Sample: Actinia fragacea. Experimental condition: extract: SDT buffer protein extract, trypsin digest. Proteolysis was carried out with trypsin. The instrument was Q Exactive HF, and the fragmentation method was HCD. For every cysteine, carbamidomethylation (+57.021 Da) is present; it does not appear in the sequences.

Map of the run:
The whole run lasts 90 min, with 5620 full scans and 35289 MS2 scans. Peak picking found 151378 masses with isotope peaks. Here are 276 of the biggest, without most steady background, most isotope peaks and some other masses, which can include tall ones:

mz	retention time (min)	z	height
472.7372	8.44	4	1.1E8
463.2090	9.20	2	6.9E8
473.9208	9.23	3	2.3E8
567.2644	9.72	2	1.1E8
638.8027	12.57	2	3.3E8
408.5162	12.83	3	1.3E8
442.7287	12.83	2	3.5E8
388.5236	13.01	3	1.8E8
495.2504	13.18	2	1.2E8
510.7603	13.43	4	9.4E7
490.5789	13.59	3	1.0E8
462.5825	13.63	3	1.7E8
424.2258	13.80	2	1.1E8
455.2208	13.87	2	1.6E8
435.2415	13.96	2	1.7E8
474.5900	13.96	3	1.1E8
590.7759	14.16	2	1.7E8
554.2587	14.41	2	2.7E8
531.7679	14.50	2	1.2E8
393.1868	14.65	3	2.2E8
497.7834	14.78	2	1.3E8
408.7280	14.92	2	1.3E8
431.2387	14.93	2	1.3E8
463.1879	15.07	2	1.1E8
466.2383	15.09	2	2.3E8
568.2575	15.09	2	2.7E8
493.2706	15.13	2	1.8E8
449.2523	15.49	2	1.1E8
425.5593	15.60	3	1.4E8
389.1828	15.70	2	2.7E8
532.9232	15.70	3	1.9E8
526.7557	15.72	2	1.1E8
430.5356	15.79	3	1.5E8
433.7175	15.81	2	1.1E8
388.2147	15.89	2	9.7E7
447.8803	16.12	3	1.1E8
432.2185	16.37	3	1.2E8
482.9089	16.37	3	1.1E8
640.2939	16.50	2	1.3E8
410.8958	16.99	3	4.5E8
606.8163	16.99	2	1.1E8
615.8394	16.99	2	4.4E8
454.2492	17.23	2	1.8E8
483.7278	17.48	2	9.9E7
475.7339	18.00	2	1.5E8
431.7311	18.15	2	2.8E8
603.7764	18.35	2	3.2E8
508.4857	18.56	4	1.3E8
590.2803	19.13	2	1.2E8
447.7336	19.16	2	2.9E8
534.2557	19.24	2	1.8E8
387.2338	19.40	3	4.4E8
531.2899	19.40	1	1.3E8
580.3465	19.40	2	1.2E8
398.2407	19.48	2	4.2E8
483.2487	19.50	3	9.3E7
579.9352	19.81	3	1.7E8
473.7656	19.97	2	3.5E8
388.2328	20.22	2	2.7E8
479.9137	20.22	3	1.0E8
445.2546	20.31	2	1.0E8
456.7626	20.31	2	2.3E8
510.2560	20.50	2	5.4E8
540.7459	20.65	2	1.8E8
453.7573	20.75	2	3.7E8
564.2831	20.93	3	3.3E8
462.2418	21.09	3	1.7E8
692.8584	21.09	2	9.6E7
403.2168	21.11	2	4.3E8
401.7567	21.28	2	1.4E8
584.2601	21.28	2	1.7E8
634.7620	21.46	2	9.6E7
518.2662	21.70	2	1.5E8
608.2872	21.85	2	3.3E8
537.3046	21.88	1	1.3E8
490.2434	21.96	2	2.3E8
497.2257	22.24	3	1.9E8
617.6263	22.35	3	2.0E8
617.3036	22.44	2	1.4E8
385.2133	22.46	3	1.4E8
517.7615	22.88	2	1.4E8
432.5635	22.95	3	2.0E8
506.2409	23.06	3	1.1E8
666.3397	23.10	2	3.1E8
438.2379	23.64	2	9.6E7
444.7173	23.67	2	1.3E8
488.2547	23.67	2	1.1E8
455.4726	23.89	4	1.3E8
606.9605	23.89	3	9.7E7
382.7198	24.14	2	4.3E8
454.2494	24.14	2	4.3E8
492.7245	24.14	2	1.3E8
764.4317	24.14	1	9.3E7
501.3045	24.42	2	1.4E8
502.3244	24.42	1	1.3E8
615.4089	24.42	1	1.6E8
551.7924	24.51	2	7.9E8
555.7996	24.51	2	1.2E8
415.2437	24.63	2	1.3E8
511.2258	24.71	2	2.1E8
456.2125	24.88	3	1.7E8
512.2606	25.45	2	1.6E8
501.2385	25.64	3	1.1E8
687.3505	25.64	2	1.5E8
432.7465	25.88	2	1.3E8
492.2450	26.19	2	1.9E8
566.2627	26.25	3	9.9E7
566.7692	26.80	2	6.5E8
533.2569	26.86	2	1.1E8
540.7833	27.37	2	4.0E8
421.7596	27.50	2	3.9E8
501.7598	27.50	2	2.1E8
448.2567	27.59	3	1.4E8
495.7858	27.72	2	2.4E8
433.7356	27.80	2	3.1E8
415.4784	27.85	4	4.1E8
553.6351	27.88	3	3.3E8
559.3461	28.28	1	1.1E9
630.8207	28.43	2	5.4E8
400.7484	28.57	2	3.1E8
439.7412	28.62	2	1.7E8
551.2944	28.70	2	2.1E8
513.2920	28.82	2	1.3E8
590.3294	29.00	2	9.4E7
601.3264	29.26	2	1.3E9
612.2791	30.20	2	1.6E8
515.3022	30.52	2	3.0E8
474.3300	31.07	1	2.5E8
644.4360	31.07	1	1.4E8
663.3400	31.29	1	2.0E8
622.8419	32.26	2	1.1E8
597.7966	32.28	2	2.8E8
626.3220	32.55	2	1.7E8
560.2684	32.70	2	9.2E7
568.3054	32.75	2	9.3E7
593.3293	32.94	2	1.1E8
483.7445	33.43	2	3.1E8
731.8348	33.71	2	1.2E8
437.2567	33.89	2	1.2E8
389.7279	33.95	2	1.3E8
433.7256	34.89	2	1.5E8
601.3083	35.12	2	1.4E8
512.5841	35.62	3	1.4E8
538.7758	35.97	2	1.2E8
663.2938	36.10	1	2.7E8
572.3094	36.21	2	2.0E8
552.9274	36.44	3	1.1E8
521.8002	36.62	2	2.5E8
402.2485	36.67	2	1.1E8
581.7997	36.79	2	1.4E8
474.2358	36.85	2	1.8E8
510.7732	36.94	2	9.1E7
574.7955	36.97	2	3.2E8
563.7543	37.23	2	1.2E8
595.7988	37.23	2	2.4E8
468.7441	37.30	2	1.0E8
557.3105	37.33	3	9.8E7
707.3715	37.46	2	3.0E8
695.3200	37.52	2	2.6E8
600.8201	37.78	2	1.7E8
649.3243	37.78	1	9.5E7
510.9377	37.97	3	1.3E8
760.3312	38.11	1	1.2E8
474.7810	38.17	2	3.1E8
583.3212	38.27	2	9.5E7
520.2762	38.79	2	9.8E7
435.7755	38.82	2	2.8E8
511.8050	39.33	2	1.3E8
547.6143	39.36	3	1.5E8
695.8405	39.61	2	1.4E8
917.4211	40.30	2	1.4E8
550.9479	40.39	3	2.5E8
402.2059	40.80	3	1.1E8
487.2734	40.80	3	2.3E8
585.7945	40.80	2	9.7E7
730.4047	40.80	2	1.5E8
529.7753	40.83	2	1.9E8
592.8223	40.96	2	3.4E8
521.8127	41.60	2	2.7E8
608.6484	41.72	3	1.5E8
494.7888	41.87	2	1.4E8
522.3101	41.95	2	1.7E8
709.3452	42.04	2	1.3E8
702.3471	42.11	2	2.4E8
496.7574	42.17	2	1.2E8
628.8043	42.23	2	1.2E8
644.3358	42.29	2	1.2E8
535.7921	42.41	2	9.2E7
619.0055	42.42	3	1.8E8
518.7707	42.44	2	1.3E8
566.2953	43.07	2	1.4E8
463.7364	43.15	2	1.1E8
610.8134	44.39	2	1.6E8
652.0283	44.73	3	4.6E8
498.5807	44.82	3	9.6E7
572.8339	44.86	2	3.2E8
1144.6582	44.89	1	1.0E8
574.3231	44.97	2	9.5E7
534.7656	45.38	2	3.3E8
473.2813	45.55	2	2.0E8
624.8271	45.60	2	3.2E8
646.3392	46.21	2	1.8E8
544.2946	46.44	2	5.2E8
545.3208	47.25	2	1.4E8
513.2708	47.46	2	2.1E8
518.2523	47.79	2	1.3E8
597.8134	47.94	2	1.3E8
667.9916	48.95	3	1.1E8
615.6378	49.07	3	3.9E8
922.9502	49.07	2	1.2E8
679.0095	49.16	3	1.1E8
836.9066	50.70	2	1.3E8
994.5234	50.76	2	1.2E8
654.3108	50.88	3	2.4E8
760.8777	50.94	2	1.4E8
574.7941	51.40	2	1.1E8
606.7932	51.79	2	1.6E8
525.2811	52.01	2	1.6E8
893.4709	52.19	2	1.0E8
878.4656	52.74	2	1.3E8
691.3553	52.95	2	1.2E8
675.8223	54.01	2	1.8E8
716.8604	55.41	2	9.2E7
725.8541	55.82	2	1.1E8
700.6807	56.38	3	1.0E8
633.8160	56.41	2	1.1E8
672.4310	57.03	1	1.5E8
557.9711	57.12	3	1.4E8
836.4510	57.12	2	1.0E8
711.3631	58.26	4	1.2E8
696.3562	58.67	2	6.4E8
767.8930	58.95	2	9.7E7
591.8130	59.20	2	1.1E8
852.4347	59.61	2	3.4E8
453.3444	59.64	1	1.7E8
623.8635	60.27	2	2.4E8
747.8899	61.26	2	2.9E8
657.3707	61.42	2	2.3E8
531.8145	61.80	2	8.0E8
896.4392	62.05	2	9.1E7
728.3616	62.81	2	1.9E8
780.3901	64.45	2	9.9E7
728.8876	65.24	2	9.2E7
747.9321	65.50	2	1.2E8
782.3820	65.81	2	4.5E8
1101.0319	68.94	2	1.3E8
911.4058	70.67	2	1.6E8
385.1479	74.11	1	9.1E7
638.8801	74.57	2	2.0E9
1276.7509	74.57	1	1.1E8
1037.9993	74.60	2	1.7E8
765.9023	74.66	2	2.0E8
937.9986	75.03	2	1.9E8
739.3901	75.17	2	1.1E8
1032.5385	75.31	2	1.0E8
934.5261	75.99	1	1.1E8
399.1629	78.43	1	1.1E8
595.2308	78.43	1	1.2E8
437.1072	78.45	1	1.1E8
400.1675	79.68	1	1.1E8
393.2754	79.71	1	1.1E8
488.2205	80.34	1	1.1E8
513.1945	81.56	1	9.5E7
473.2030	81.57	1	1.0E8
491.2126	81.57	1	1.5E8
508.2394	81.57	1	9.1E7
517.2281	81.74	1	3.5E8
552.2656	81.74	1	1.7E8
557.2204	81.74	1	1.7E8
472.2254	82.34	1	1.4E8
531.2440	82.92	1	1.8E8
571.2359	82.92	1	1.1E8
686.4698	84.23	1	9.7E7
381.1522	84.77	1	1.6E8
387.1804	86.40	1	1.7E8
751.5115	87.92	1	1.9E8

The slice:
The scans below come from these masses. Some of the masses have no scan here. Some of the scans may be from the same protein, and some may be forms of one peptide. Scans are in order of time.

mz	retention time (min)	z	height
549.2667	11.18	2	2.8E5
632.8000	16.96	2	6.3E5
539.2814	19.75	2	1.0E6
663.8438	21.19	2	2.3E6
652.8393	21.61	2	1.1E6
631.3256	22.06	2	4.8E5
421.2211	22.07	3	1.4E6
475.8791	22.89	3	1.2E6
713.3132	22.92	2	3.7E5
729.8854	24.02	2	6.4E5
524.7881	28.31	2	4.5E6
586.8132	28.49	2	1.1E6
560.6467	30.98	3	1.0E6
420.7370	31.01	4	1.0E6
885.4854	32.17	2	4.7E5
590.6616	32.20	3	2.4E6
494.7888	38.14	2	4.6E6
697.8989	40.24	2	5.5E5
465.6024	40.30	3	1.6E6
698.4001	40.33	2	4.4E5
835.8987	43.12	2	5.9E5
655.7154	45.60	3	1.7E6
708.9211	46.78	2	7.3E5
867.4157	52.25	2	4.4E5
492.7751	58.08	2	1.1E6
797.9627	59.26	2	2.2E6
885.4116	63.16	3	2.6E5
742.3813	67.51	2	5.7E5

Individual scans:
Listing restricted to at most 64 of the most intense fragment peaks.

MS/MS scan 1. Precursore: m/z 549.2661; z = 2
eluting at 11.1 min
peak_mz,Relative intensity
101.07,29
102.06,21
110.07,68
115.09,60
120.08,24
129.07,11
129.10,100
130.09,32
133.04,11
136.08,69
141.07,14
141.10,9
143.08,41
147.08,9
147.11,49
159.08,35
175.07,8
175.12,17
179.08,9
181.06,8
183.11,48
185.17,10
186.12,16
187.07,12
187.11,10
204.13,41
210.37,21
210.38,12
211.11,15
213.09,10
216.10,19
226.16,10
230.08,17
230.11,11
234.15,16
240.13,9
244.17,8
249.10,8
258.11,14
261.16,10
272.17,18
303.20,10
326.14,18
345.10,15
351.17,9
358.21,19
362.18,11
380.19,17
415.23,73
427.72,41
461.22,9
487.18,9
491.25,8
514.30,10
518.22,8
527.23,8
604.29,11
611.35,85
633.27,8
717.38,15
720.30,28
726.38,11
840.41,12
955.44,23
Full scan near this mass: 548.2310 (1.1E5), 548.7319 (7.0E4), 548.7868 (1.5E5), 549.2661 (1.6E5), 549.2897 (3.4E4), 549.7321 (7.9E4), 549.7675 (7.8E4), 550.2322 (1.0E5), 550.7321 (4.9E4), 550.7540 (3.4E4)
Fragment matches: 129.10 [y1-H2O] | 611.35 [y6] | 415.23 [y4] | 115.09 [a2] | 147.11 [y1] | 143.08 [b2] | 130.09 [y1-NH3] | 955.44 [y9] | 358.21 [y3] | 345.10 [int DND] | 258.11 [b3] | 840.41 [y8] | 726.38 [y7] | 230.11 [a3] | 514.30 [y5] | 261.16 [y2] | 487.18 [b5]
Rank 1: AADNDPVGPNK
Chance of being right: 99%
Next best: nothing close

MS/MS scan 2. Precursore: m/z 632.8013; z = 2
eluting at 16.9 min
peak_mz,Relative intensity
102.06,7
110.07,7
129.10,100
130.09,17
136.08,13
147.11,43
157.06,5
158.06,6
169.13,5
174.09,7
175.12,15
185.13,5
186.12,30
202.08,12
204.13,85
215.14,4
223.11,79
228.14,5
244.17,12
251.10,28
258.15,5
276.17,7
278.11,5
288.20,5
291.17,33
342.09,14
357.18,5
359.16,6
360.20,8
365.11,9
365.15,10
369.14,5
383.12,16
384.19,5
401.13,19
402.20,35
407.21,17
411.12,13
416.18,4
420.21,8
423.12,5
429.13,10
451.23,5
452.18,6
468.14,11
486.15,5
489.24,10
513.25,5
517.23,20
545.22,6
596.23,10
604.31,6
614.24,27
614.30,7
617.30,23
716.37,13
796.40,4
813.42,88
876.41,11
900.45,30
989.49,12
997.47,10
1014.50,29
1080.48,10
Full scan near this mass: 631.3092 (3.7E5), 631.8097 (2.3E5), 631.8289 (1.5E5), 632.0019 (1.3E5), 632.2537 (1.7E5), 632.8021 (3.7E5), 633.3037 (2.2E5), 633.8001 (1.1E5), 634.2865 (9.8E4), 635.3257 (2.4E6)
Fragment matches: 813.42 [y7] | 223.11 [a2] | 900.45 [y8] | 1014.50 [y9] | 251.10 [b2] | 617.30 [y5] | 407.21 [y7(2+)] | 175.12 [y1] | 716.37 [y6] | 136.08 [imm(Y)] | 489.24 [y4] | 365.15 [b3] | 997.47 [y9-NH3] | 360.20 [y3] | 102.06 [imm(E)] | 452.18 [b4] | 357.18 [int VQE] | 796.40 [y7-NH3]
Rank 1: SYNSPVQENAR
Chance of being right: 99%
Next best: nothing close

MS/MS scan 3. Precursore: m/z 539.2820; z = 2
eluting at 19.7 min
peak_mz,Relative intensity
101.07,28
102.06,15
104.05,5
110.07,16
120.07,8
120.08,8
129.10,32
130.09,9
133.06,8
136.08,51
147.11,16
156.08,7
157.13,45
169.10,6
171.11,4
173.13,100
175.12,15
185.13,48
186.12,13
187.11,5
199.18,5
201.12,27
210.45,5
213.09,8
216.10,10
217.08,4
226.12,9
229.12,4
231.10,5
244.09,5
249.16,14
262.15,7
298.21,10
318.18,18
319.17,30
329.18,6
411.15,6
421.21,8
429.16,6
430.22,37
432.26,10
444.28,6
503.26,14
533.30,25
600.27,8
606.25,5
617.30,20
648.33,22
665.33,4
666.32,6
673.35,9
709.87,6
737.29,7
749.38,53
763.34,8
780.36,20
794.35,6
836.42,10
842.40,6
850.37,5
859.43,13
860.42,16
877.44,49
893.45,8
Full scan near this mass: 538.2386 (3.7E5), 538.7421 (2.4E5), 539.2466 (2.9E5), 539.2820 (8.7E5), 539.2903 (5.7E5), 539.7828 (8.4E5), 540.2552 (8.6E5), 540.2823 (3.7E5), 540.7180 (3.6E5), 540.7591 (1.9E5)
Fragment matches: 173.13 [a2] | 749.38 [y7] | 877.44 [y8] | 430.22 [y8-H2O(2+)] | 319.17 [y3] | 101.07 [imm(Q)] | 201.12 [b2] | 533.30 [y5] | 648.33 [y6] | 860.42 [y8-NH3] | 175.12 [y1] | 859.43 [y8-H2O] | 432.26 [y4] | 262.15 [y2] | 329.18 [b3] | 217.08 [int TD] | 171.11 [int IG]
Rank 1: SIQTDTIGSR
Chance of being right: 99%
Next best: nothing close

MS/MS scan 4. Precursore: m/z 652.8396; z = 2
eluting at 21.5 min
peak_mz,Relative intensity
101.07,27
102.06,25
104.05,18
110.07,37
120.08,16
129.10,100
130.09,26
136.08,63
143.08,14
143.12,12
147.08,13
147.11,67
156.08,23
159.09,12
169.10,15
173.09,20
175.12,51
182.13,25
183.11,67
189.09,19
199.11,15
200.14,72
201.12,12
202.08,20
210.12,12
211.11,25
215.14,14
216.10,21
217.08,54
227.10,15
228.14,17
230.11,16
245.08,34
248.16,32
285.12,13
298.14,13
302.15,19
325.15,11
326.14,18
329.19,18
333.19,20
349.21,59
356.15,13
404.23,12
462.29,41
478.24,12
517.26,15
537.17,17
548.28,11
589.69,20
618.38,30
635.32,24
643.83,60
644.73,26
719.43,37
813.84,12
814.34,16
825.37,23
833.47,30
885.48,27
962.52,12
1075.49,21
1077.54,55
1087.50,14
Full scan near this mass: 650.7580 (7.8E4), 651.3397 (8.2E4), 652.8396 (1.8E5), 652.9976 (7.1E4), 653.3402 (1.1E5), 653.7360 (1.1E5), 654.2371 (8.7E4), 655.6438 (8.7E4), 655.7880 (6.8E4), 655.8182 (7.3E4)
Fragment matches: 129.10 [y1-H2O] | 200.14 [a2] | 147.11 [y1] | 643.83 [precursor-H2O(2+)] | 349.21 [y3] | 1077.54 [y10] | 462.29 [y4] | 719.43 [y7] | 248.16 [y2] | 618.38 [y6] | 833.47 [y8] | 101.07 [a1] | 130.09 [y1-NH3] | 102.06 [imm(E)] | 211.11 [b2-NH3] | 825.37 [b8-H2O] | 326.14 [b3-NH3] | 228.14 [b2] | 962.52 [y9] | 210.12 [b2-H2O] | 325.15 [b3-H2O]
Rank 1: QVDENTGVITTK
Chance of being right: 99%
Next best: nothing close

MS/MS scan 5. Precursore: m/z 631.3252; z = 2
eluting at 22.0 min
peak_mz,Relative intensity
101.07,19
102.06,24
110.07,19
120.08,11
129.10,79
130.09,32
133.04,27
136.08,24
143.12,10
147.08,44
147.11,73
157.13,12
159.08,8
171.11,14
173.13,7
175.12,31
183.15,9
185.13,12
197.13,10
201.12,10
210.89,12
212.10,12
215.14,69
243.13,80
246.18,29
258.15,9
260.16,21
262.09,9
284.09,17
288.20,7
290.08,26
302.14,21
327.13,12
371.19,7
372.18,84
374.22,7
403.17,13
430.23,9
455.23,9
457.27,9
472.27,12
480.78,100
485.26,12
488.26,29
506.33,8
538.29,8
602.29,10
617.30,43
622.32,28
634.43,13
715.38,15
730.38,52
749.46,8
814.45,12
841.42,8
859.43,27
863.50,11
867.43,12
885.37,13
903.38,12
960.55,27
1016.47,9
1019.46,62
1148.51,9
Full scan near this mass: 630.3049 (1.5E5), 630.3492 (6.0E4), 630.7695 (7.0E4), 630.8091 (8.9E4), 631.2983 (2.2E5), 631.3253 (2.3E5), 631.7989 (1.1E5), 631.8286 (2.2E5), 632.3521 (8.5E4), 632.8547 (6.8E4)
Fragment matches: 480.78 [y8(2+)] | 129.10 [y1-H2O] | 147.11 [y1] | 130.09 [y1-NH3] | 246.18 [y2] | 622.32 [precursor-H2O(2+)] | 960.55 [y8] | 102.06 [a1] | 284.09 [b3-H2O] | 715.38 [int PNDKFI] | 885.37 [b8-H2O] | 634.43 [y5] | 903.38 [b8] | 472.27 [y8-NH3(2+)] | 327.13 [int DPN] | 863.50 [y7] | 120.08 [imm(F)] | 602.29 [int PNDKF] | 1016.47 [b9] | 455.23 [int PNDK] | 159.08 [a2] | 506.33 [y4] | 749.46 [y6] | 538.29 [y9(2+)]
Rank 1: EGDPNDKFIVK
Chance of being right: 99%
Next best: nothing close

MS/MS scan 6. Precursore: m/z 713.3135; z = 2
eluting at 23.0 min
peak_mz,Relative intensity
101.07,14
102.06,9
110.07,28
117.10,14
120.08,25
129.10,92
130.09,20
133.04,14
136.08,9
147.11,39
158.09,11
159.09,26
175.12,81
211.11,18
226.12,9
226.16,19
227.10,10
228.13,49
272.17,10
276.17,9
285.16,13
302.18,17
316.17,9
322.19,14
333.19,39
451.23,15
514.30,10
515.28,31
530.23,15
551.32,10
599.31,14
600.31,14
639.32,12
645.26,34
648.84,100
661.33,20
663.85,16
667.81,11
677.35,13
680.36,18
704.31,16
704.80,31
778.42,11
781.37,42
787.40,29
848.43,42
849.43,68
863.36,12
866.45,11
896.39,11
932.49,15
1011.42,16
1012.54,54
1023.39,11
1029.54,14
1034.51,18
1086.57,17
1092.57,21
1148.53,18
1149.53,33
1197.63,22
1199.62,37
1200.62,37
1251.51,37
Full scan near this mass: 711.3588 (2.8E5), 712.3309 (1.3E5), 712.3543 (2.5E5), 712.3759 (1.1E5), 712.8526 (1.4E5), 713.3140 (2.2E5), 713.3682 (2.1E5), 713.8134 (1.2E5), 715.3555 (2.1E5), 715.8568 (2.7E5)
Fragment matches: 175.12 [y1] | 781.37 [y6] | 1251.51 [b11] | 645.26 [b6] | 704.80 [precursor-NH3(2+)] | 120.08 [imm(F)] | 1011.42 [y8] | 704.31 [precursor-H2O(2+)] | 530.23 [b5] | 133.04 [imm(C(cam))] | 863.36 [b8] | 1023.39 [b9] | 896.39 [y7] | 158.09 [y1-NH3]
Rank 1: SGNRDDAFCIDR
Chance of being right: 99%
Next best: nothing close
Probably co-isolated: VQGQPKPEVEWK [z=2] - 147.11 [y1] | 228.13 [b2] | 285.16 [b3] | 333.19 [y2] | 787.40 [y6] | 1012.54 [y8] | 1092.57 [b10] | 1197.63 [y10]

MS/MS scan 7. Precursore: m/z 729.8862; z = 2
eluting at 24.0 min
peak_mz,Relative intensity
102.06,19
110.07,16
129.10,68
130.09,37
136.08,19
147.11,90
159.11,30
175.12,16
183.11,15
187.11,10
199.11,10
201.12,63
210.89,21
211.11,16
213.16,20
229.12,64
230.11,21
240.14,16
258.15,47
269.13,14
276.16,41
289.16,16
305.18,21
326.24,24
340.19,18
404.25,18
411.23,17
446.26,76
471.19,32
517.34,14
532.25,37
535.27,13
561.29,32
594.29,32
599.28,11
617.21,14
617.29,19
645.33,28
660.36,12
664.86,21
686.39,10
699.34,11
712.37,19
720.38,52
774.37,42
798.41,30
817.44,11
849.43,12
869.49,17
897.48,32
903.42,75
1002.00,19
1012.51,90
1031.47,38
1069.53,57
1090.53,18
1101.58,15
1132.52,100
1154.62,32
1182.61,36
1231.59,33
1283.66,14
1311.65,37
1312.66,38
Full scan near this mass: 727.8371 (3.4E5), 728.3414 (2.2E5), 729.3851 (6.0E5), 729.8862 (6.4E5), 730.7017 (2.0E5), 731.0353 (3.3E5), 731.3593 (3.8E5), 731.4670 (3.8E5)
Fragment matches: 147.11 [y1] | 1012.51 [b10] | 446.26 [y4] | 129.10 [y1-H2O] | 201.12 [int TV] | 1069.53 [b11] | 720.38 [precursor-H2O(2+)] | 258.15 [y2-H2O] | 276.16 [y2] | 1312.66 [b13+i] | 1311.65 [b13] | 130.09 [y1-NH3] | 1182.61 [b12] | 1154.62 [y12-H2O] | 561.29 [y5] | 897.48 [b9] | 798.41 [b8] | 664.86 [y13(2+)] | 102.06 [a1] | 869.49 [a9] | 1101.58 [y11] | 183.11 [int TV-H2O] | 1283.66 [a13] | 269.13 [b2-NH3] | 535.27 [b11(2+)] | 660.36 [y6] | 699.34 [b7]
Rank 1: ERAPSGTVVDGLEK at M+1
Chance of being right: 99%
Next best: nothing close

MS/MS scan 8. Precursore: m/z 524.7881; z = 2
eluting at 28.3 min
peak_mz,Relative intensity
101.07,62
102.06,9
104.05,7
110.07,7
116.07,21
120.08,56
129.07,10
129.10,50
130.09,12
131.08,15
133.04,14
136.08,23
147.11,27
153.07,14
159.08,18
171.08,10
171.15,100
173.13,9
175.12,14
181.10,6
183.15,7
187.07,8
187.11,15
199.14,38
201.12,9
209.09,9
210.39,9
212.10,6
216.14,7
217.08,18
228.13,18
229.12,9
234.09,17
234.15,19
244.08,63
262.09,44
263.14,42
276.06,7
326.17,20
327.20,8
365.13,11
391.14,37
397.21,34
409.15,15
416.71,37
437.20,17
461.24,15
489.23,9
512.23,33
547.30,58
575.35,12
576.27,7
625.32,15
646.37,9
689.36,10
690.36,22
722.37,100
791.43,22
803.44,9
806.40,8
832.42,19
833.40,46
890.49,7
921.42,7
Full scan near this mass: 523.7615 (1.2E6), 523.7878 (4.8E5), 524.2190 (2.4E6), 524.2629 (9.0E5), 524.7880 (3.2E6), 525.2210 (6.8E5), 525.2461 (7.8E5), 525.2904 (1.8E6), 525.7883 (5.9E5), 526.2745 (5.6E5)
Fragment matches: 722.37 [y6] | 171.15 [a2] | 101.07 [imm(Q)] | 129.10 [y1-H2O] | 833.40 [y7-NH3] | 199.14 [b2] | 416.71 [y7-H2O(2+)] | 397.21 [y3] | 512.23 [y4] | 147.11 [y1] | 136.08 [imm(Y)] | 326.17 [int PLD] | 234.15 [y2] | 832.42 [y7-H2O] | 625.32 [y5] | 130.09 [y1-NH3] | 489.23 [int PLDY] | 327.20 [b3] | 576.27 [int PLDYS] | 216.14 [y2-H2O]
Rank 1: VVQPLDYSK
Chance of being right: 99%
Next best: nothing close

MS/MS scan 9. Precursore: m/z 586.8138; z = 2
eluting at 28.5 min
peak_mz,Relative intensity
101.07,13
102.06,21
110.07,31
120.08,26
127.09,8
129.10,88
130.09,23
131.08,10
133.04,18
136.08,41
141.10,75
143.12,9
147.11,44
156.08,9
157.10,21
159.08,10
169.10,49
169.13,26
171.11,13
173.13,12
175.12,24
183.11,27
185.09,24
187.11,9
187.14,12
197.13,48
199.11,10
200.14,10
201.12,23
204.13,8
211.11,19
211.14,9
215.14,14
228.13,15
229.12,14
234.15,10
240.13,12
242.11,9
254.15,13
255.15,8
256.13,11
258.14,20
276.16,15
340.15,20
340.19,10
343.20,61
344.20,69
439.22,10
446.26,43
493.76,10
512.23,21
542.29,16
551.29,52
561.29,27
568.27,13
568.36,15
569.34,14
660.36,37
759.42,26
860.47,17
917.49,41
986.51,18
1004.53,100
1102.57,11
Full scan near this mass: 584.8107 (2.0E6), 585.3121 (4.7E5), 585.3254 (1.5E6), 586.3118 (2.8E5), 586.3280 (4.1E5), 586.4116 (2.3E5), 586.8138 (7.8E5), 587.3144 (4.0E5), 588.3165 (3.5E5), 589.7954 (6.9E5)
Fragment matches: 1004.53 [y10] | 129.10 [y1-H2O] | 141.10 [a2] | 551.29 [y11(2+)] | 169.10 [b2] | 147.11 [y1] | 446.26 [y4] | 917.49 [y9] | 660.36 [y6] | 561.29 [y5] | 183.11 [int TV-H2O] | 759.42 [y7] | 185.09 [int PS] | 201.12 [int TV] | 130.09 [y1-NH3] | 157.10 [int PS-CO] | 102.06 [imm(E)] | 258.14 [y2-H2O] | 986.51 [y10-H2O] | 860.47 [y8] | 542.29 [y11-H2O(2+)] | 228.13 [a3] | 276.16 [y2] | 171.11 [int GL] | 173.13 [int TV-CO] | 256.13 [b3] | 493.76 [y10-H2O(2+)] | 131.08 [int GT-CO] | 159.08 [int GT] | 143.12 [int GL-CO] | 242.11 [int PSG]
Rank 1: APSGTVVDGLEK
Chance of being right: 99%
Next best: nothing close

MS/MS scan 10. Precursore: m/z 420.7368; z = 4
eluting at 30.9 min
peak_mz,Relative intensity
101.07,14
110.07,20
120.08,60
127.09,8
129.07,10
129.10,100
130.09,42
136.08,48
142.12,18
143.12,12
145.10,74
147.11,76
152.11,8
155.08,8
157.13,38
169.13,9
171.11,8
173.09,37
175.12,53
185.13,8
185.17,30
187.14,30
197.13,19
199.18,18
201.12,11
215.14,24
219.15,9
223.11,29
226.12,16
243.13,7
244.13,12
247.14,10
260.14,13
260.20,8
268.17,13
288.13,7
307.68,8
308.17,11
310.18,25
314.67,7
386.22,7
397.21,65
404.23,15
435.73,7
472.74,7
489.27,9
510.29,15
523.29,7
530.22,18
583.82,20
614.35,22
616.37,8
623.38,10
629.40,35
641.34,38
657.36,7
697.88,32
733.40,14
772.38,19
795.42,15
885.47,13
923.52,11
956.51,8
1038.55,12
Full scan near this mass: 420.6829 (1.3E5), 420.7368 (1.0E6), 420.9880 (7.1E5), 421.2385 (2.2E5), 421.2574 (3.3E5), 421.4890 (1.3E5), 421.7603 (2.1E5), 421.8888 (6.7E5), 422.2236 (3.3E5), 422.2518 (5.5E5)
Fragment matches: 129.10 [y1-H2O] | 147.11 [y1] | 397.21 [y3] | 136.08 [imm(Y)] | 130.09 [y1-NH3] | 641.34 [y11(2+)] | 697.88 [y12(2+)] | 187.14 [a2] | 310.18 [y2] | 215.14 [b2] | 583.82 [y10(2+)] | 197.13 [b2-H2O] | 795.42 [y7] | 510.29 [y4] | 733.40 [y13(2+)] | 268.17 [b3-H2O] | 1038.55 [y9] | 923.52 [y8] | 623.38 [y5] | 489.27 [y13(3+)]
Rank 1: LTAIDKDKGDLISYK
Chance of being right: 99%
Next best: nothing close

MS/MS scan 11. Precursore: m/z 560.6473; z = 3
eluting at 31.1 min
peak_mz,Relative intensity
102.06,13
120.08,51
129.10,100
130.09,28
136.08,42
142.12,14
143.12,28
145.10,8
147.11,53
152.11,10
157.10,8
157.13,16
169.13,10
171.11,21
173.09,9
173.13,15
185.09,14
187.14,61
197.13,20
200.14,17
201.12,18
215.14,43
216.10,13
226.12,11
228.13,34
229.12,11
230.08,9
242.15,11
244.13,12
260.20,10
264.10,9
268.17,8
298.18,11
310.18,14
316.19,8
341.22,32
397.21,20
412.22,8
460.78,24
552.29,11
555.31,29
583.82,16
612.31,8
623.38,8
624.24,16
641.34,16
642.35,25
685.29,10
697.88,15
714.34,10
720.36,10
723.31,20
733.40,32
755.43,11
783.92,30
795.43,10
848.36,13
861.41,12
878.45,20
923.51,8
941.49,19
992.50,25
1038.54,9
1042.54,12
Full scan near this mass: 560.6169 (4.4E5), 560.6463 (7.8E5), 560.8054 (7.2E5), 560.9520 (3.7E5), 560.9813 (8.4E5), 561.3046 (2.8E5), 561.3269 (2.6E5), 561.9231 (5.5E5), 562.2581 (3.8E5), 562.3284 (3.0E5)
Same neutral mass as scan 10, in a different charge state and at about the same time. The peaks in common include that scan's y5, y7, y8, y9, y10(2+), y11(2+), y12(2+) and y13(2+).
Fragment matches: 129.10 [y1-H2O] | 187.14 [a2] | 147.11 [y1] | 215.14 [b2] | 136.08 [imm(Y)] | 733.40 [y13(2+)] | 783.92 [y14(2+)] | 130.09 [y1-NH3] | 197.13 [b2-H2O] | 397.21 [y3] | 641.34 [y11(2+)] | 583.82 [y10(2+)] | 697.88 [y12(2+)] | 310.18 [y2] | 795.43 [y7] | 1038.54 [y9] | 268.17 [b3-H2O] | 923.51 [y8] | 623.38 [y5]
Rank 1: LTAIDKDKGDLISYK
Chance of being right: 99%
Next best: nothing close

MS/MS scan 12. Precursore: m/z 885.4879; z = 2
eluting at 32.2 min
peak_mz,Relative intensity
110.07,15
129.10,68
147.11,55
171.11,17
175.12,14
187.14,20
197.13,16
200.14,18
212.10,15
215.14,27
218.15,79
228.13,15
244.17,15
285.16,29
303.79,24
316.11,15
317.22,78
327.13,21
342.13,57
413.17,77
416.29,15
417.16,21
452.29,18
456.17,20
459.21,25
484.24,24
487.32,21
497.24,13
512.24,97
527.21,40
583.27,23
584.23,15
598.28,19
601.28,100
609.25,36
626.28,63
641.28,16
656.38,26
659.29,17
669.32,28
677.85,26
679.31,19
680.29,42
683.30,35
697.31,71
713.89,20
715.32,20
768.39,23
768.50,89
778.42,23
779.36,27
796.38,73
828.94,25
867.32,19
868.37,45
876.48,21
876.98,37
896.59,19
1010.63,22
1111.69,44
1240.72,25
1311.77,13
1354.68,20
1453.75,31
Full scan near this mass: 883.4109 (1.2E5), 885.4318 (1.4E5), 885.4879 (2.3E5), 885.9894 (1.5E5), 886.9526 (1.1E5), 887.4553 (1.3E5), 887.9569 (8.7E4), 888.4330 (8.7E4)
Fragment matches: 512.24 [b5-H2O] | 768.50 [y8] | 218.15 [y2] | 317.22 [y3] | 129.10 [y1-H2O] | 147.11 [y1] | 1111.69 [y11] | 876.98 [precursor-NH3(2+)] | 1453.75 [b14] | 669.32 [b13-NH3(2+)] | 215.14 [b2] | 656.38 [y13(2+)] | 677.85 [b13(2+)] | 1240.72 [y12] | 828.94 [y16(2+)] | 459.21 [b4] | 778.42 [y15(2+)] | 1010.63 [y10] | 417.16 [int TEDA] | 876.48 [precursor-H2O(2+)] | 487.32 [y5] | 187.14 [a2] | 713.89 [y14(2+)] | 1354.68 [b13] | 896.59 [y9] | 452.29 [int PLAAV] | 200.14 [y2-H2O] | 171.11 [int AV] | 659.29 [b6] | 641.28 [b6-H2O] | 197.13 [b2-H2O] | 416.29 [y4] | 316.11 [int EDA] | 1311.77 [y13]
Rank 1: ITEDAETNKPLAAVVAK
Chance of being right: 99%
Next best: nothing close

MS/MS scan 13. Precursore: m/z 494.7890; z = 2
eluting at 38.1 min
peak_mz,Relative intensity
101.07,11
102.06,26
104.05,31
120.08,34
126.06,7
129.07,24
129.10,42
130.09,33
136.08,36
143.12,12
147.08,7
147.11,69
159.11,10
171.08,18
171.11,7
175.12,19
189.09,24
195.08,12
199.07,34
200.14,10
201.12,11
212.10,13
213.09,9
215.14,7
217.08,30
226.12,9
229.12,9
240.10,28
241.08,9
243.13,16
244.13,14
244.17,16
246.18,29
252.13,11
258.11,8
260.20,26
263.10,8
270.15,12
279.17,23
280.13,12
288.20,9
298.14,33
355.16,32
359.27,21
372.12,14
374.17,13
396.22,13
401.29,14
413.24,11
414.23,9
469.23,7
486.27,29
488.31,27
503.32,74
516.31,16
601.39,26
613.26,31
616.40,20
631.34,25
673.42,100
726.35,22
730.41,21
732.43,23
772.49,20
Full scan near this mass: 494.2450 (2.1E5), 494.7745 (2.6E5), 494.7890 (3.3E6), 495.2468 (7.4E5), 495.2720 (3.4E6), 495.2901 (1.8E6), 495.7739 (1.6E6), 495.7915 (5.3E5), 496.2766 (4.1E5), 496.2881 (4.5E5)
Fragment matches: 673.42 [y7] | 503.32 [y5] | 147.11 [y1] | 129.10 [y1-H2O] | 199.07 [b2-H2O] | 130.09 [y1-NH3] | 298.14 [b3-H2O] | 355.16 [b4-H2O] | 217.08 [b2] | 260.20 [y2] | 102.06 [a1] | 189.09 [a2] | 359.27 [y3] | 616.40 [y6] | 772.49 [y8] | 244.13 [int SVG] | 143.12 [int GL-CO] | 226.12 [int SVG-H2O] | 171.11 [int GL]
Rank 1: ESVGLGSVIK
Chance of being right: 99%
Next best: nothing close

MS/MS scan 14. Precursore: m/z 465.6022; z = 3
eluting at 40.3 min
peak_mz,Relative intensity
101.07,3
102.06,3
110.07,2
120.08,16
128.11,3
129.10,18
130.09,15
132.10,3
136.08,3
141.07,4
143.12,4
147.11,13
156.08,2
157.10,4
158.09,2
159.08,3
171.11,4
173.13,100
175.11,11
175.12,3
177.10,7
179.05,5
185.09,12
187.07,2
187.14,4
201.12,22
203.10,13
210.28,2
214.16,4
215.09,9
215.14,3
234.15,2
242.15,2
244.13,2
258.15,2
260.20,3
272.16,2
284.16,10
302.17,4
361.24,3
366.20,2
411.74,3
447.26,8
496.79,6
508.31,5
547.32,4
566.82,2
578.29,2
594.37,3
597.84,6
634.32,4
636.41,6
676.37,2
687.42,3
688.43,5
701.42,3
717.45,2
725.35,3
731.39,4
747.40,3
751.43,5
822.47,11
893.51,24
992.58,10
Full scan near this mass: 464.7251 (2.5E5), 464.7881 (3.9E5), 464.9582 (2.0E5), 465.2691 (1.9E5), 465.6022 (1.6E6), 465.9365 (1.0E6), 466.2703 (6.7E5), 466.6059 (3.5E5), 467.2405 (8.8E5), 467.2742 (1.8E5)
Fragment matches: 173.13 [a2] | 893.51 [y8] | 201.12 [b2] | 129.10 [y1-H2O] | 120.08 [imm(F)] | 130.09 [y1-NH3] | 147.11 [y1] | 203.10 [int TT] | 185.09 [int TT-H2O] | 822.47 [y7] | 175.11 [int TT-CO] | 992.58 [y9] | 284.16 [b3-H2O] | 447.26 [y8(2+)] | 496.79 [y9(2+)] | 597.84 [y11(2+)] | 636.41 [y5] | 751.43 [y6] | 508.31 [y4] | 547.32 [y10(2+)] | 143.12 [int VA-CO] | 187.14 [int LT-CO] | 171.11 [int VA] | 302.17 [b3] | 361.24 [y3] | 215.14 [int LT] | 159.08 [int AD-CO] | 260.20 [y2] | 411.74 [y7(2+)] | 187.07 [int AD] | 272.16 [int TVA] | 242.15 [int VAA] | 244.13 [int DK]
Rank 1: SLTTVAADKFTLK
Chance of being right: 99%
Next best: nothing close

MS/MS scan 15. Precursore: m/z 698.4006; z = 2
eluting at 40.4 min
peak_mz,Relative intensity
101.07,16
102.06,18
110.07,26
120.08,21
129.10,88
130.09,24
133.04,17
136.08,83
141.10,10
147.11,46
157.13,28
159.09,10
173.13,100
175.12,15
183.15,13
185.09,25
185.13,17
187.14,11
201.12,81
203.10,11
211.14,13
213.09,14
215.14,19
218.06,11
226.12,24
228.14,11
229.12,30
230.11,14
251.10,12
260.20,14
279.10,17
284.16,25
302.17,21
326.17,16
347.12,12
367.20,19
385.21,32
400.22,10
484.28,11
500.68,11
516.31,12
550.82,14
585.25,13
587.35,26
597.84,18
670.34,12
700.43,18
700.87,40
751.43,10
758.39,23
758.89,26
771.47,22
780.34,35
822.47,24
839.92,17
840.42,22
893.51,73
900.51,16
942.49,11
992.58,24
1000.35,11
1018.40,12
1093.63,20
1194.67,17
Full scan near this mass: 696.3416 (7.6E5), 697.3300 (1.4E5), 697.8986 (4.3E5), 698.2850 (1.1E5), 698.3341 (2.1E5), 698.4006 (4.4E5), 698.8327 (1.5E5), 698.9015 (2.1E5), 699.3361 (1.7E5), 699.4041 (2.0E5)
Fragment matches: 173.13 [a2] | 129.10 [y1-H2O] | 201.12 [b2] | 893.51 [y8] | 147.11 [y1] | 385.21 [b4-H2O] | 284.16 [b3-H2O] | 130.09 [y1-NH3] | 822.47 [y7] | 992.58 [y9] | 302.17 [b3] | 120.08 [imm(F)] | 1093.63 [y10] | 597.84 [y11(2+)] | 1194.67 [y11] | 260.20 [y2] | 484.28 [b5-H2O] | 751.43 [y6]
Rank 1: SLTTVAADKFTLK at M+1
Chance of being right: 99%
Next best: nothing close

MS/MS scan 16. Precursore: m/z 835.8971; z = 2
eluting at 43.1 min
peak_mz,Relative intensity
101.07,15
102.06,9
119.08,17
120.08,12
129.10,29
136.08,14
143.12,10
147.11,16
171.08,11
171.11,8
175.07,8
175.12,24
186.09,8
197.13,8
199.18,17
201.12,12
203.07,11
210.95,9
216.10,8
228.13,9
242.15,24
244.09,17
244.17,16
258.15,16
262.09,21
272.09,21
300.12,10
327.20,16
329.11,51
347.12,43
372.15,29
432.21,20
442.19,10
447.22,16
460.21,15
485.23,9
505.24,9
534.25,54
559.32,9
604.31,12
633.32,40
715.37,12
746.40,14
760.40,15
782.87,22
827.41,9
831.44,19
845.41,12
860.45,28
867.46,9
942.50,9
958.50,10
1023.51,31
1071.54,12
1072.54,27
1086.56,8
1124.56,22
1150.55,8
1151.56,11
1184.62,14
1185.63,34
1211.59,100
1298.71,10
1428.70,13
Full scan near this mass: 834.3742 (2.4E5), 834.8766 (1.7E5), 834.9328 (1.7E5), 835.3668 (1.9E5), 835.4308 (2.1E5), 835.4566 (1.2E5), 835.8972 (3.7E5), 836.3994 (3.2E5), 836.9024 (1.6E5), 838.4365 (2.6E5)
Fragment matches: 1211.59 [y11] | 534.25 [y5] | 329.11 [b4-H2O] | 347.12 [b4] | 633.32 [y6] | 1023.51 [y9] | 129.10 [y1-H2O] | 860.45 [y8] | 1124.56 [y10] | 272.09 [b3-H2O] | 432.21 [a5] | 244.09 [int NE] | 147.11 [y1] | 447.22 [y4] | 327.20 [int NIV] | 258.15 [y2-H2O] | 460.21 [b5] | 136.08 [imm(Y)] | 746.40 [y7] | 201.12 [int IS] | 203.07 [b2] | 442.19 [b5-H2O] | 143.12 [int GI-CO] | 228.13 [int NI] | 102.06 [imm(E)] | 175.07 [a2] | 171.11 [int GI] | 216.10 [int NE-CO]
Rank 1: DSSGISTYNIVSGNEK
Chance of being right: 99%
Next best: nothing close

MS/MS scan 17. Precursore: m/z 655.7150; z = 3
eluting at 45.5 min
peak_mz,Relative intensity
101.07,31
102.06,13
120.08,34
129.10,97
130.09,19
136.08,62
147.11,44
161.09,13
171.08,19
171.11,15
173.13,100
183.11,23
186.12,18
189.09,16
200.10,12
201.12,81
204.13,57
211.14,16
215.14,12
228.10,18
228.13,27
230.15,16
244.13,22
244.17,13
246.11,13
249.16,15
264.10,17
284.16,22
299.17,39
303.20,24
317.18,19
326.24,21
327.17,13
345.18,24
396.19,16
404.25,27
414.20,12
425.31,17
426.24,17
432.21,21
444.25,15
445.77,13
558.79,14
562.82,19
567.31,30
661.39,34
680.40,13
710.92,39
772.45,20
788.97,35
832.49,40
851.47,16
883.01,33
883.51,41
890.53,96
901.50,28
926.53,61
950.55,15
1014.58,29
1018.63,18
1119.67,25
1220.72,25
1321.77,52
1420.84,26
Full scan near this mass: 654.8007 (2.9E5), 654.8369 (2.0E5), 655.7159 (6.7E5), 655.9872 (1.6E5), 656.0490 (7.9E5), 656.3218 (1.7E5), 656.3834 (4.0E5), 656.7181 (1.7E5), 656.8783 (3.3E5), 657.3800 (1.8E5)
Fragment matches: 173.13 [a2] | 129.10 [y1-H2O] | 890.53 [y8] | 201.12 [b2] | 136.08 [imm(Y)] | 926.53 [y18(2+)] | 204.13 [y2] | 1321.77 [y12] | 147.11 [y1] | 883.51 [y17(2+)+i] | 832.49 [y16(2+)] | 710.92 [y13(2+)] | 788.97 [y15(2+)] | 661.39 [y12(2+)] | 883.01 [y17(2+)] | 567.31 [y5] | 901.50 [b18-NH3(2+)] | 404.25 [y4] | 1420.84 [y13] | 1119.67 [y10] | 1220.72 [y11] | 303.20 [y3] | 345.18 [int TSGV] | 183.11 [b2-H2O] | 284.16 [y5(2+)] | 244.13 [int SGV] | 130.09 [y1-NH3] | 171.08 [int ST-H2O] | 228.10 [int TSG-H2O] | 186.12 [y2-H2O] | 1018.63 [y9] | 230.15 [int TK] | 189.09 [int ST] | 211.14 [int PL] | 246.11 [int TSG] | 445.77 [y8(2+)] | 680.40 [y6] | 161.09 [int ST-CO]
Rank 1: ISTSGVVTTTKPLIYTVGK
Chance of being right: 99%
Next best: nothing close

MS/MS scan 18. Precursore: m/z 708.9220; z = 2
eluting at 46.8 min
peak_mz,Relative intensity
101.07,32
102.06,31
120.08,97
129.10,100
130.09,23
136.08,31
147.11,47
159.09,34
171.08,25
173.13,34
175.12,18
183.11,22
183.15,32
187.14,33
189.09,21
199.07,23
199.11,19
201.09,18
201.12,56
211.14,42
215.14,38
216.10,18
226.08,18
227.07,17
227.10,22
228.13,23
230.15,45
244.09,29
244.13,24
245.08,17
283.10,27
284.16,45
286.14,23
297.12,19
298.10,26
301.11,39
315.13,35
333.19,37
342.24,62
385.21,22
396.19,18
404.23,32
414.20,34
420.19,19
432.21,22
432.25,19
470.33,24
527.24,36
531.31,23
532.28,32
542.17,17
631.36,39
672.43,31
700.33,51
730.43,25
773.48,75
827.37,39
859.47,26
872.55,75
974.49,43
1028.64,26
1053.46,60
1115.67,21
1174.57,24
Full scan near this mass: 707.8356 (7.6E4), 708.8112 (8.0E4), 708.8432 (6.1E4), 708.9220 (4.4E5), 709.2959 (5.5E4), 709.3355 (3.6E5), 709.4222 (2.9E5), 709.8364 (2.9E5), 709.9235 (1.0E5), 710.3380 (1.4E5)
Relative to scan 17, the neutral mass is about 548.29 Da lighter. Shared peaks include scan 17's b2. Shifted by that mass: that scan's y8 to 342.24 (y3 here), y9 to 470.33 (y4 here), y11 to 672.43 (y6 here), y12 to 773.48 (y7 here), y13 to 872.55 (y8 here).
Fragment matches: 773.48 [y7] | 872.55 [y8] | 342.24 [y3] | 201.12 [b2] | 284.16 [b3-H2O] | 173.13 [a2] | 672.43 [y6] | 1028.64 [y10] | 470.33 [y4] | 244.13 [int SGV] | 183.11 [b2-H2O] | 1115.67 [y11] | 432.25 [int TTTK]
Rank 1: ISTSGVVTTTKPLI
Chance of being right: 99%
Next best: nothing close

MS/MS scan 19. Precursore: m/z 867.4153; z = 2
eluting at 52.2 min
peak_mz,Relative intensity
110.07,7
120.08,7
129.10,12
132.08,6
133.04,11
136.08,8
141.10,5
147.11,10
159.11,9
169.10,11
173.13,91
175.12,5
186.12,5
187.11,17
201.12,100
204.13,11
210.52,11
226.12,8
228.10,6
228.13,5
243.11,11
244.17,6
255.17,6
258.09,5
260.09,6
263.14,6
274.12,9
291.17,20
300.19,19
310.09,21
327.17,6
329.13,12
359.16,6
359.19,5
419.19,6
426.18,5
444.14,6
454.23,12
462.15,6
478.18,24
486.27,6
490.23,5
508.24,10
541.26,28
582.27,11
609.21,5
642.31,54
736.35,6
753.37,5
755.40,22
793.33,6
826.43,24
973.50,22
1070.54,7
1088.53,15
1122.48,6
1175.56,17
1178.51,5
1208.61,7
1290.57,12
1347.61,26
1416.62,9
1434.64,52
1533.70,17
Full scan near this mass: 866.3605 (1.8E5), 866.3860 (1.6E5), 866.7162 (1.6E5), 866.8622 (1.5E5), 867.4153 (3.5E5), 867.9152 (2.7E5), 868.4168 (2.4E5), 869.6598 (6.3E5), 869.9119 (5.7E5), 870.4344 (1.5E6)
Fragment matches: 201.12 [b2] | 173.13 [a2] | 642.31 [y6] | 1434.64 [y14] | 541.26 [y5] | 1347.61 [y13] | 826.43 [y8] | 973.50 [y9] | 755.40 [y7] | 291.17 [y3] | 300.19 [b3] | 1175.56 [y11] | 1533.70 [y15] | 187.11 [y2-NH3] | 1088.53 [y10] | 1290.57 [y12] | 129.10 [y1-H2O] | 454.23 [y4] | 204.13 [y2] | 147.11 [y1] | 1416.62 [y14-H2O] | 136.08 [imm(Y)] | 120.08 [imm(F)] | 260.09 [int SGD] | 359.16 [int VSGD] | 186.12 [y2-H2O]
Rank 1: SIVSGDSDFAITSYSGK
Chance of being right: 99%
Next best: nothing close

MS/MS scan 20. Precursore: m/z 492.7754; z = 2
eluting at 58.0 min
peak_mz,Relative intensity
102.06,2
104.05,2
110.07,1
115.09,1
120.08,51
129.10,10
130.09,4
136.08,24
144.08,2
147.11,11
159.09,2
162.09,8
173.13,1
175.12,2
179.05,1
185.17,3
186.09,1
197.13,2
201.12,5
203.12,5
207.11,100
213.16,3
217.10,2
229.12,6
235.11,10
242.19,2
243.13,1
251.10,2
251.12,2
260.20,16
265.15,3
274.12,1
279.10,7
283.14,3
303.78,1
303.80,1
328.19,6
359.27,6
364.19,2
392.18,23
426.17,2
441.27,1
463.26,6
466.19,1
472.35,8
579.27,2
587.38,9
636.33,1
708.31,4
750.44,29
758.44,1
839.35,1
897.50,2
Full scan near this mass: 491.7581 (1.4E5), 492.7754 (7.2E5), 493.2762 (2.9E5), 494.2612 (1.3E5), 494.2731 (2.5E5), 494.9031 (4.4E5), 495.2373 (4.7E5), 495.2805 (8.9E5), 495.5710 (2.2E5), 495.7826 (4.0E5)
Fragment matches: 207.11 [a2] | 120.08 [imm(F)] | 750.44 [y6] | 136.08 [imm(Y)] | 392.18 [int YDL] | 260.20 [y2] | 147.11 [y1] | 129.10 [y1-H2O] | 235.11 [b2] | 587.38 [y5] | 472.35 [y4] | 279.10 [int YD] | 328.19 [int DLV] | 229.12 [int DL] | 359.27 [y3] | 201.12 [int DL-CO] | 130.09 [y1-NH3] | 185.17 [int LV-CO] | 213.16 [int LV] | 242.19 [y2-H2O] | 251.10 [int YD-CO] | 217.10 [b2-H2O] | 426.17 [int FYD] | 897.50 [y7] | 441.27 [int DLVI]
Rank 1: SFYDLVIK
Chance of being right: 99%
Next best: nothing close

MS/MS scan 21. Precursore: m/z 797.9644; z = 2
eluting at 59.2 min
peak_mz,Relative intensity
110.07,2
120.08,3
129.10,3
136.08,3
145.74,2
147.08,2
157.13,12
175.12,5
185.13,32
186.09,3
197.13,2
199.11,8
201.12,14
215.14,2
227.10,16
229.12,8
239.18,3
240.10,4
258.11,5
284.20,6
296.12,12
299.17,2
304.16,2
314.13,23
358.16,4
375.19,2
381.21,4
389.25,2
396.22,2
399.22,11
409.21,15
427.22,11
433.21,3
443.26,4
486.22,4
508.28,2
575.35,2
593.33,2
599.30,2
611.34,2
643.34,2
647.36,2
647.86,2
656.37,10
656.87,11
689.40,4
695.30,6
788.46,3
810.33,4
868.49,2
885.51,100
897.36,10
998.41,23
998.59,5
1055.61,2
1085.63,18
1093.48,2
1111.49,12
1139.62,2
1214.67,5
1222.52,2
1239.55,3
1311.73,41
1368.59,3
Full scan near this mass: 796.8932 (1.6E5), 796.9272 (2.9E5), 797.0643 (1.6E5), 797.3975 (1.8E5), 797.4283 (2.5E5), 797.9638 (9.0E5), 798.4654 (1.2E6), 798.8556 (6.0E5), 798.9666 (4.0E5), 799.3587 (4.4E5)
Fragment matches: 885.51 [y8] | 1311.73 [y12] | 185.13 [b2] | 314.13 [int PES] | 1085.63 [y10] | 227.10 [int PE] | 201.12 [int SI] | 296.12 [int PES-H2O] | 157.13 [a2] | 427.22 [int PESI] | 656.87 [y12(2+)+i] | 656.37 [y12(2+)] | 199.11 [int PE-CO] | 284.20 [b3] | 1214.67 [y11] | 998.59 [y9] | 175.12 [y1] | 443.26 [y8(2+)] | 689.40 [y6] | 788.46 [y7] | 215.14 [int IT] | 647.86 [y12-H2O(2+)+i] | 389.25 [y3] | 197.13 [int VP] | 868.49 [y8-NH3] | 647.36 [y12-H2O(2+)] | 575.35 [y5]
Rank 1: ALVPESIPVNSVITR
Chance of being right: 99%
Next best: nothing close
Probably co-isolated: DIEQLTSDFDEER [z=2] - 229.12 [b2] | 304.16 [y2] | 358.16 [b3] | 433.21 [y3] | 486.22 [b4] | 599.30 [b5] | 695.30 [y5] | 810.33 [y6] | 897.36 [y7] | 998.41 [y8] | 1111.49 [y9] | 1239.55 [y10] | 1368.59 [y11]

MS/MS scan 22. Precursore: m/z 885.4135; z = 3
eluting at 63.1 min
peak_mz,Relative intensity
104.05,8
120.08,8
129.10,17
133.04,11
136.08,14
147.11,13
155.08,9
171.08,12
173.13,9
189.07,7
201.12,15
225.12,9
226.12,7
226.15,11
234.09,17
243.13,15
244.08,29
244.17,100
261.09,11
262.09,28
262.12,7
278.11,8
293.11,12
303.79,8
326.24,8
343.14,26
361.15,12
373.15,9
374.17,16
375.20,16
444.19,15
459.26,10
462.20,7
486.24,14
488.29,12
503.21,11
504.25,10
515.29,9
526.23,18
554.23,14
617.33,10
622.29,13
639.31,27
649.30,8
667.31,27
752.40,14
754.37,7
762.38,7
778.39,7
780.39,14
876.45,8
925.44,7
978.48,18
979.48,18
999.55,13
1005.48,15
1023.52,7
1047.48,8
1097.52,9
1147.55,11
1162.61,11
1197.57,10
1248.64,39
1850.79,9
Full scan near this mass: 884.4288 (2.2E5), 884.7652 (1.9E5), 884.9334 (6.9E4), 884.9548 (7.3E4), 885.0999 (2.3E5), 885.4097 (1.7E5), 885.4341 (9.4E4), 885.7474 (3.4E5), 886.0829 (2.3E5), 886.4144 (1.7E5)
Fragment matches: 244.17 [y2] | 1248.64 [y10] | 244.08 [b2-H2O] | 262.09 [b2] | 343.14 [b3-H2O] | 129.10 [y1-H2O] | 234.09 [a2] | 375.20 [int QFV] | 444.19 [b4-H2O] | 201.12 [int TV] | 147.11 [y1] | 361.15 [b3] | 133.04 [a1] | 226.15 [y2-H2O] | 1147.55 [y19(2+)] | 515.29 [y4] | 173.13 [int TV-CO] | 1047.48 [y17(2+)] | 120.08 [imm(F)] | 876.45 [y7] | 104.05 [imm(M)] | 226.12 [int QP] | 462.20 [b4] | 1023.52 [y8] | 925.44 [y15(2+)] | 754.37 [y12(2+)]
Rank 1: CTVTVEDINDMQPQFVFDRDPK
Chance of being right: 99%
Next best: nothing close

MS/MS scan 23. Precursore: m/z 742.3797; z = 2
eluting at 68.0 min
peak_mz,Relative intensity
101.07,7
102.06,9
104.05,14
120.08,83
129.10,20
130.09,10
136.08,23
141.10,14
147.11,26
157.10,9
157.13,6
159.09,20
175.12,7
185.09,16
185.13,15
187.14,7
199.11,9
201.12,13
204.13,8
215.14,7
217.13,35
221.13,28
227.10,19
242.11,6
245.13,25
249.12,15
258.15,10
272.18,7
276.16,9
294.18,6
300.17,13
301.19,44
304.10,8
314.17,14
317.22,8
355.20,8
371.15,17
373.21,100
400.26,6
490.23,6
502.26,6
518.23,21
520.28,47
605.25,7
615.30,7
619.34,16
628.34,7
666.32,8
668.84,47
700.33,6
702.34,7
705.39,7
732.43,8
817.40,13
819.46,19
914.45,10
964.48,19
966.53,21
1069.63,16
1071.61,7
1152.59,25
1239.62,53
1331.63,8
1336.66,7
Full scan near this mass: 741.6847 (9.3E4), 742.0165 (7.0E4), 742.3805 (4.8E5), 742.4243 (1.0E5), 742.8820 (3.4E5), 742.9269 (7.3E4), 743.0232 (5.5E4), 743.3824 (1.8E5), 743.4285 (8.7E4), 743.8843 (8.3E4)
Fragment matches: 373.21 [y3] | 120.08 [imm(F)] | 1239.62 [y11] | 668.84 [y12(2+)] | 520.28 [y4] | 217.13 [a2] | 147.11 [y1] | 1152.59 [y10] | 245.13 [b2] | 966.53 [y8] | 518.23 [b5] | 129.10 [y1-H2O] | 819.46 [y7] | 964.48 [b9] | 227.10 [int PE] | 371.15 [int PSGE] | 185.09 [int PS] | 619.34 [y5] | 201.12 [int SI] | 130.09 [y1-NH3] | 258.15 [y2-H2O] | 157.10 [int PS-CO] | 199.11 [int PE-CO] | 102.06 [imm(E)] | 276.16 [y2] | 355.20 [y3-H2O] | 732.43 [y6] | 605.25 [int PSGEFS] | 490.23 [a5] | 502.26 [y4-H2O] | 242.11 [int PSG]
Rank 1: FPSGEFSIVFPEK
Chance of being right: 99%
Next best: nothing close

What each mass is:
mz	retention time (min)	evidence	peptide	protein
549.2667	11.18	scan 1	AADNDPVGPNK	Protocadherin-like protein (A0A6P8J133)
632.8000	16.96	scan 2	SYNSPVQENAR	Protocadherin-like protein (A0A6P8J133)
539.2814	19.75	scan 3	SIQTDTIGSR	Protocadherin-like protein (A0A6P8J133)
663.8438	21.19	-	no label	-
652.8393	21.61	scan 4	QVDENTGVITTK	Protocadherin-like protein (A0A6P8J133)
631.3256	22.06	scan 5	EGDPNDKFIVK	Protocadherin-like protein (A0A6P8J133)
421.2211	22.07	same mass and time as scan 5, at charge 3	EGDPNDKFIVK	Protocadherin-like protein (A0A6P8J133)
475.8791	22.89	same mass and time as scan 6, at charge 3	SGNRDDAFCIDR	Protocadherin-like protein (A0A6P8J133)
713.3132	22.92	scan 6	SGNRDDAFCIDR	Protocadherin-like protein (A0A6P8J133)
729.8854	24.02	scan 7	ERAPSGTVVDGLEK at M+1	Protocadherin-like protein (A0A6P8J133)
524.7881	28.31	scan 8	VVQPLDYSK	Protocadherin-like protein (A0A6P8J133)
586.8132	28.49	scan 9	APSGTVVDGLEK	Protocadherin-like protein (A0A6P8J133)
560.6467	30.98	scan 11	LTAIDKDKGDLISYK	Protocadherin-like protein (A0A6P8J133)
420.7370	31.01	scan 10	LTAIDKDKGDLISYK	Protocadherin-like protein (A0A6P8J133)
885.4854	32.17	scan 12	ITEDAETNKPLAAVVAK	Protocadherin-like protein (A0A6P8J133)
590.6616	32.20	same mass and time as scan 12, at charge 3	ITEDAETNKPLAAVVAK	Protocadherin-like protein (A0A6P8J133)
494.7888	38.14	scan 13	ESVGLGSVIK	Protocadherin-like protein (A0A6P8J133)
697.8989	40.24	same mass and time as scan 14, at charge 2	SLTTVAADKFTLK	Protocadherin-like protein (A0A6P8J133)
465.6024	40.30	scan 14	SLTTVAADKFTLK	Protocadherin-like protein (A0A6P8J133)
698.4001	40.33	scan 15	SLTTVAADKFTLK at M+1	Protocadherin-like protein (A0A6P8J133)
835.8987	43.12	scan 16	DSSGISTYNIVSGNEK	Protocadherin-like protein (A0A6P8J133)
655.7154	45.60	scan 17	ISTSGVVTTTKPLIYTVGK	Protocadherin-like protein (A0A6P8J133)
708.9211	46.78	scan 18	ISTSGVVTTTKPLI	Protocadherin-like protein (A0A6P8J133)
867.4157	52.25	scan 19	SIVSGDSDFAITSYSGK	Protocadherin-like protein (A0A6P8J133)
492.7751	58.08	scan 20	SFYDLVIK	Protocadherin-like protein (A0A6P8J133)
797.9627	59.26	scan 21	ALVPESIPVNSVITR	Protocadherin-like protein (A0A6P8J133)
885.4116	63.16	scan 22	CTVTVEDINDMQPQFVFDRDPK	Protocadherin-like protein (A0A6P8J133)
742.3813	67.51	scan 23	FPSGEFSIVFPEK	Protocadherin-like protein (A0A6P8J133)

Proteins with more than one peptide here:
- Scans 1, 2, 3, 4, 5, 6, 7, 8, 9, 10, 11, 12, 13, 14, 15, 16, 17, 18, 19, 20, 21, 22 and 23: 21 peptides of Protocadherin-like protein (LOC116305706, A0A6P8J133, Actinia tenebrosa). These scans cover residues 74-92, 141-154, 161-176, 180-189, 295-303, 378-388, 530-537, 704-720, 1073-1094, 1200-1210, 1235-1246, 1347-1358, 1474-1486, 1639-1653, 1720-1734, 1739-1751, 1945-1955, 2020-2029 and 2125-2141 of its 4473 residues.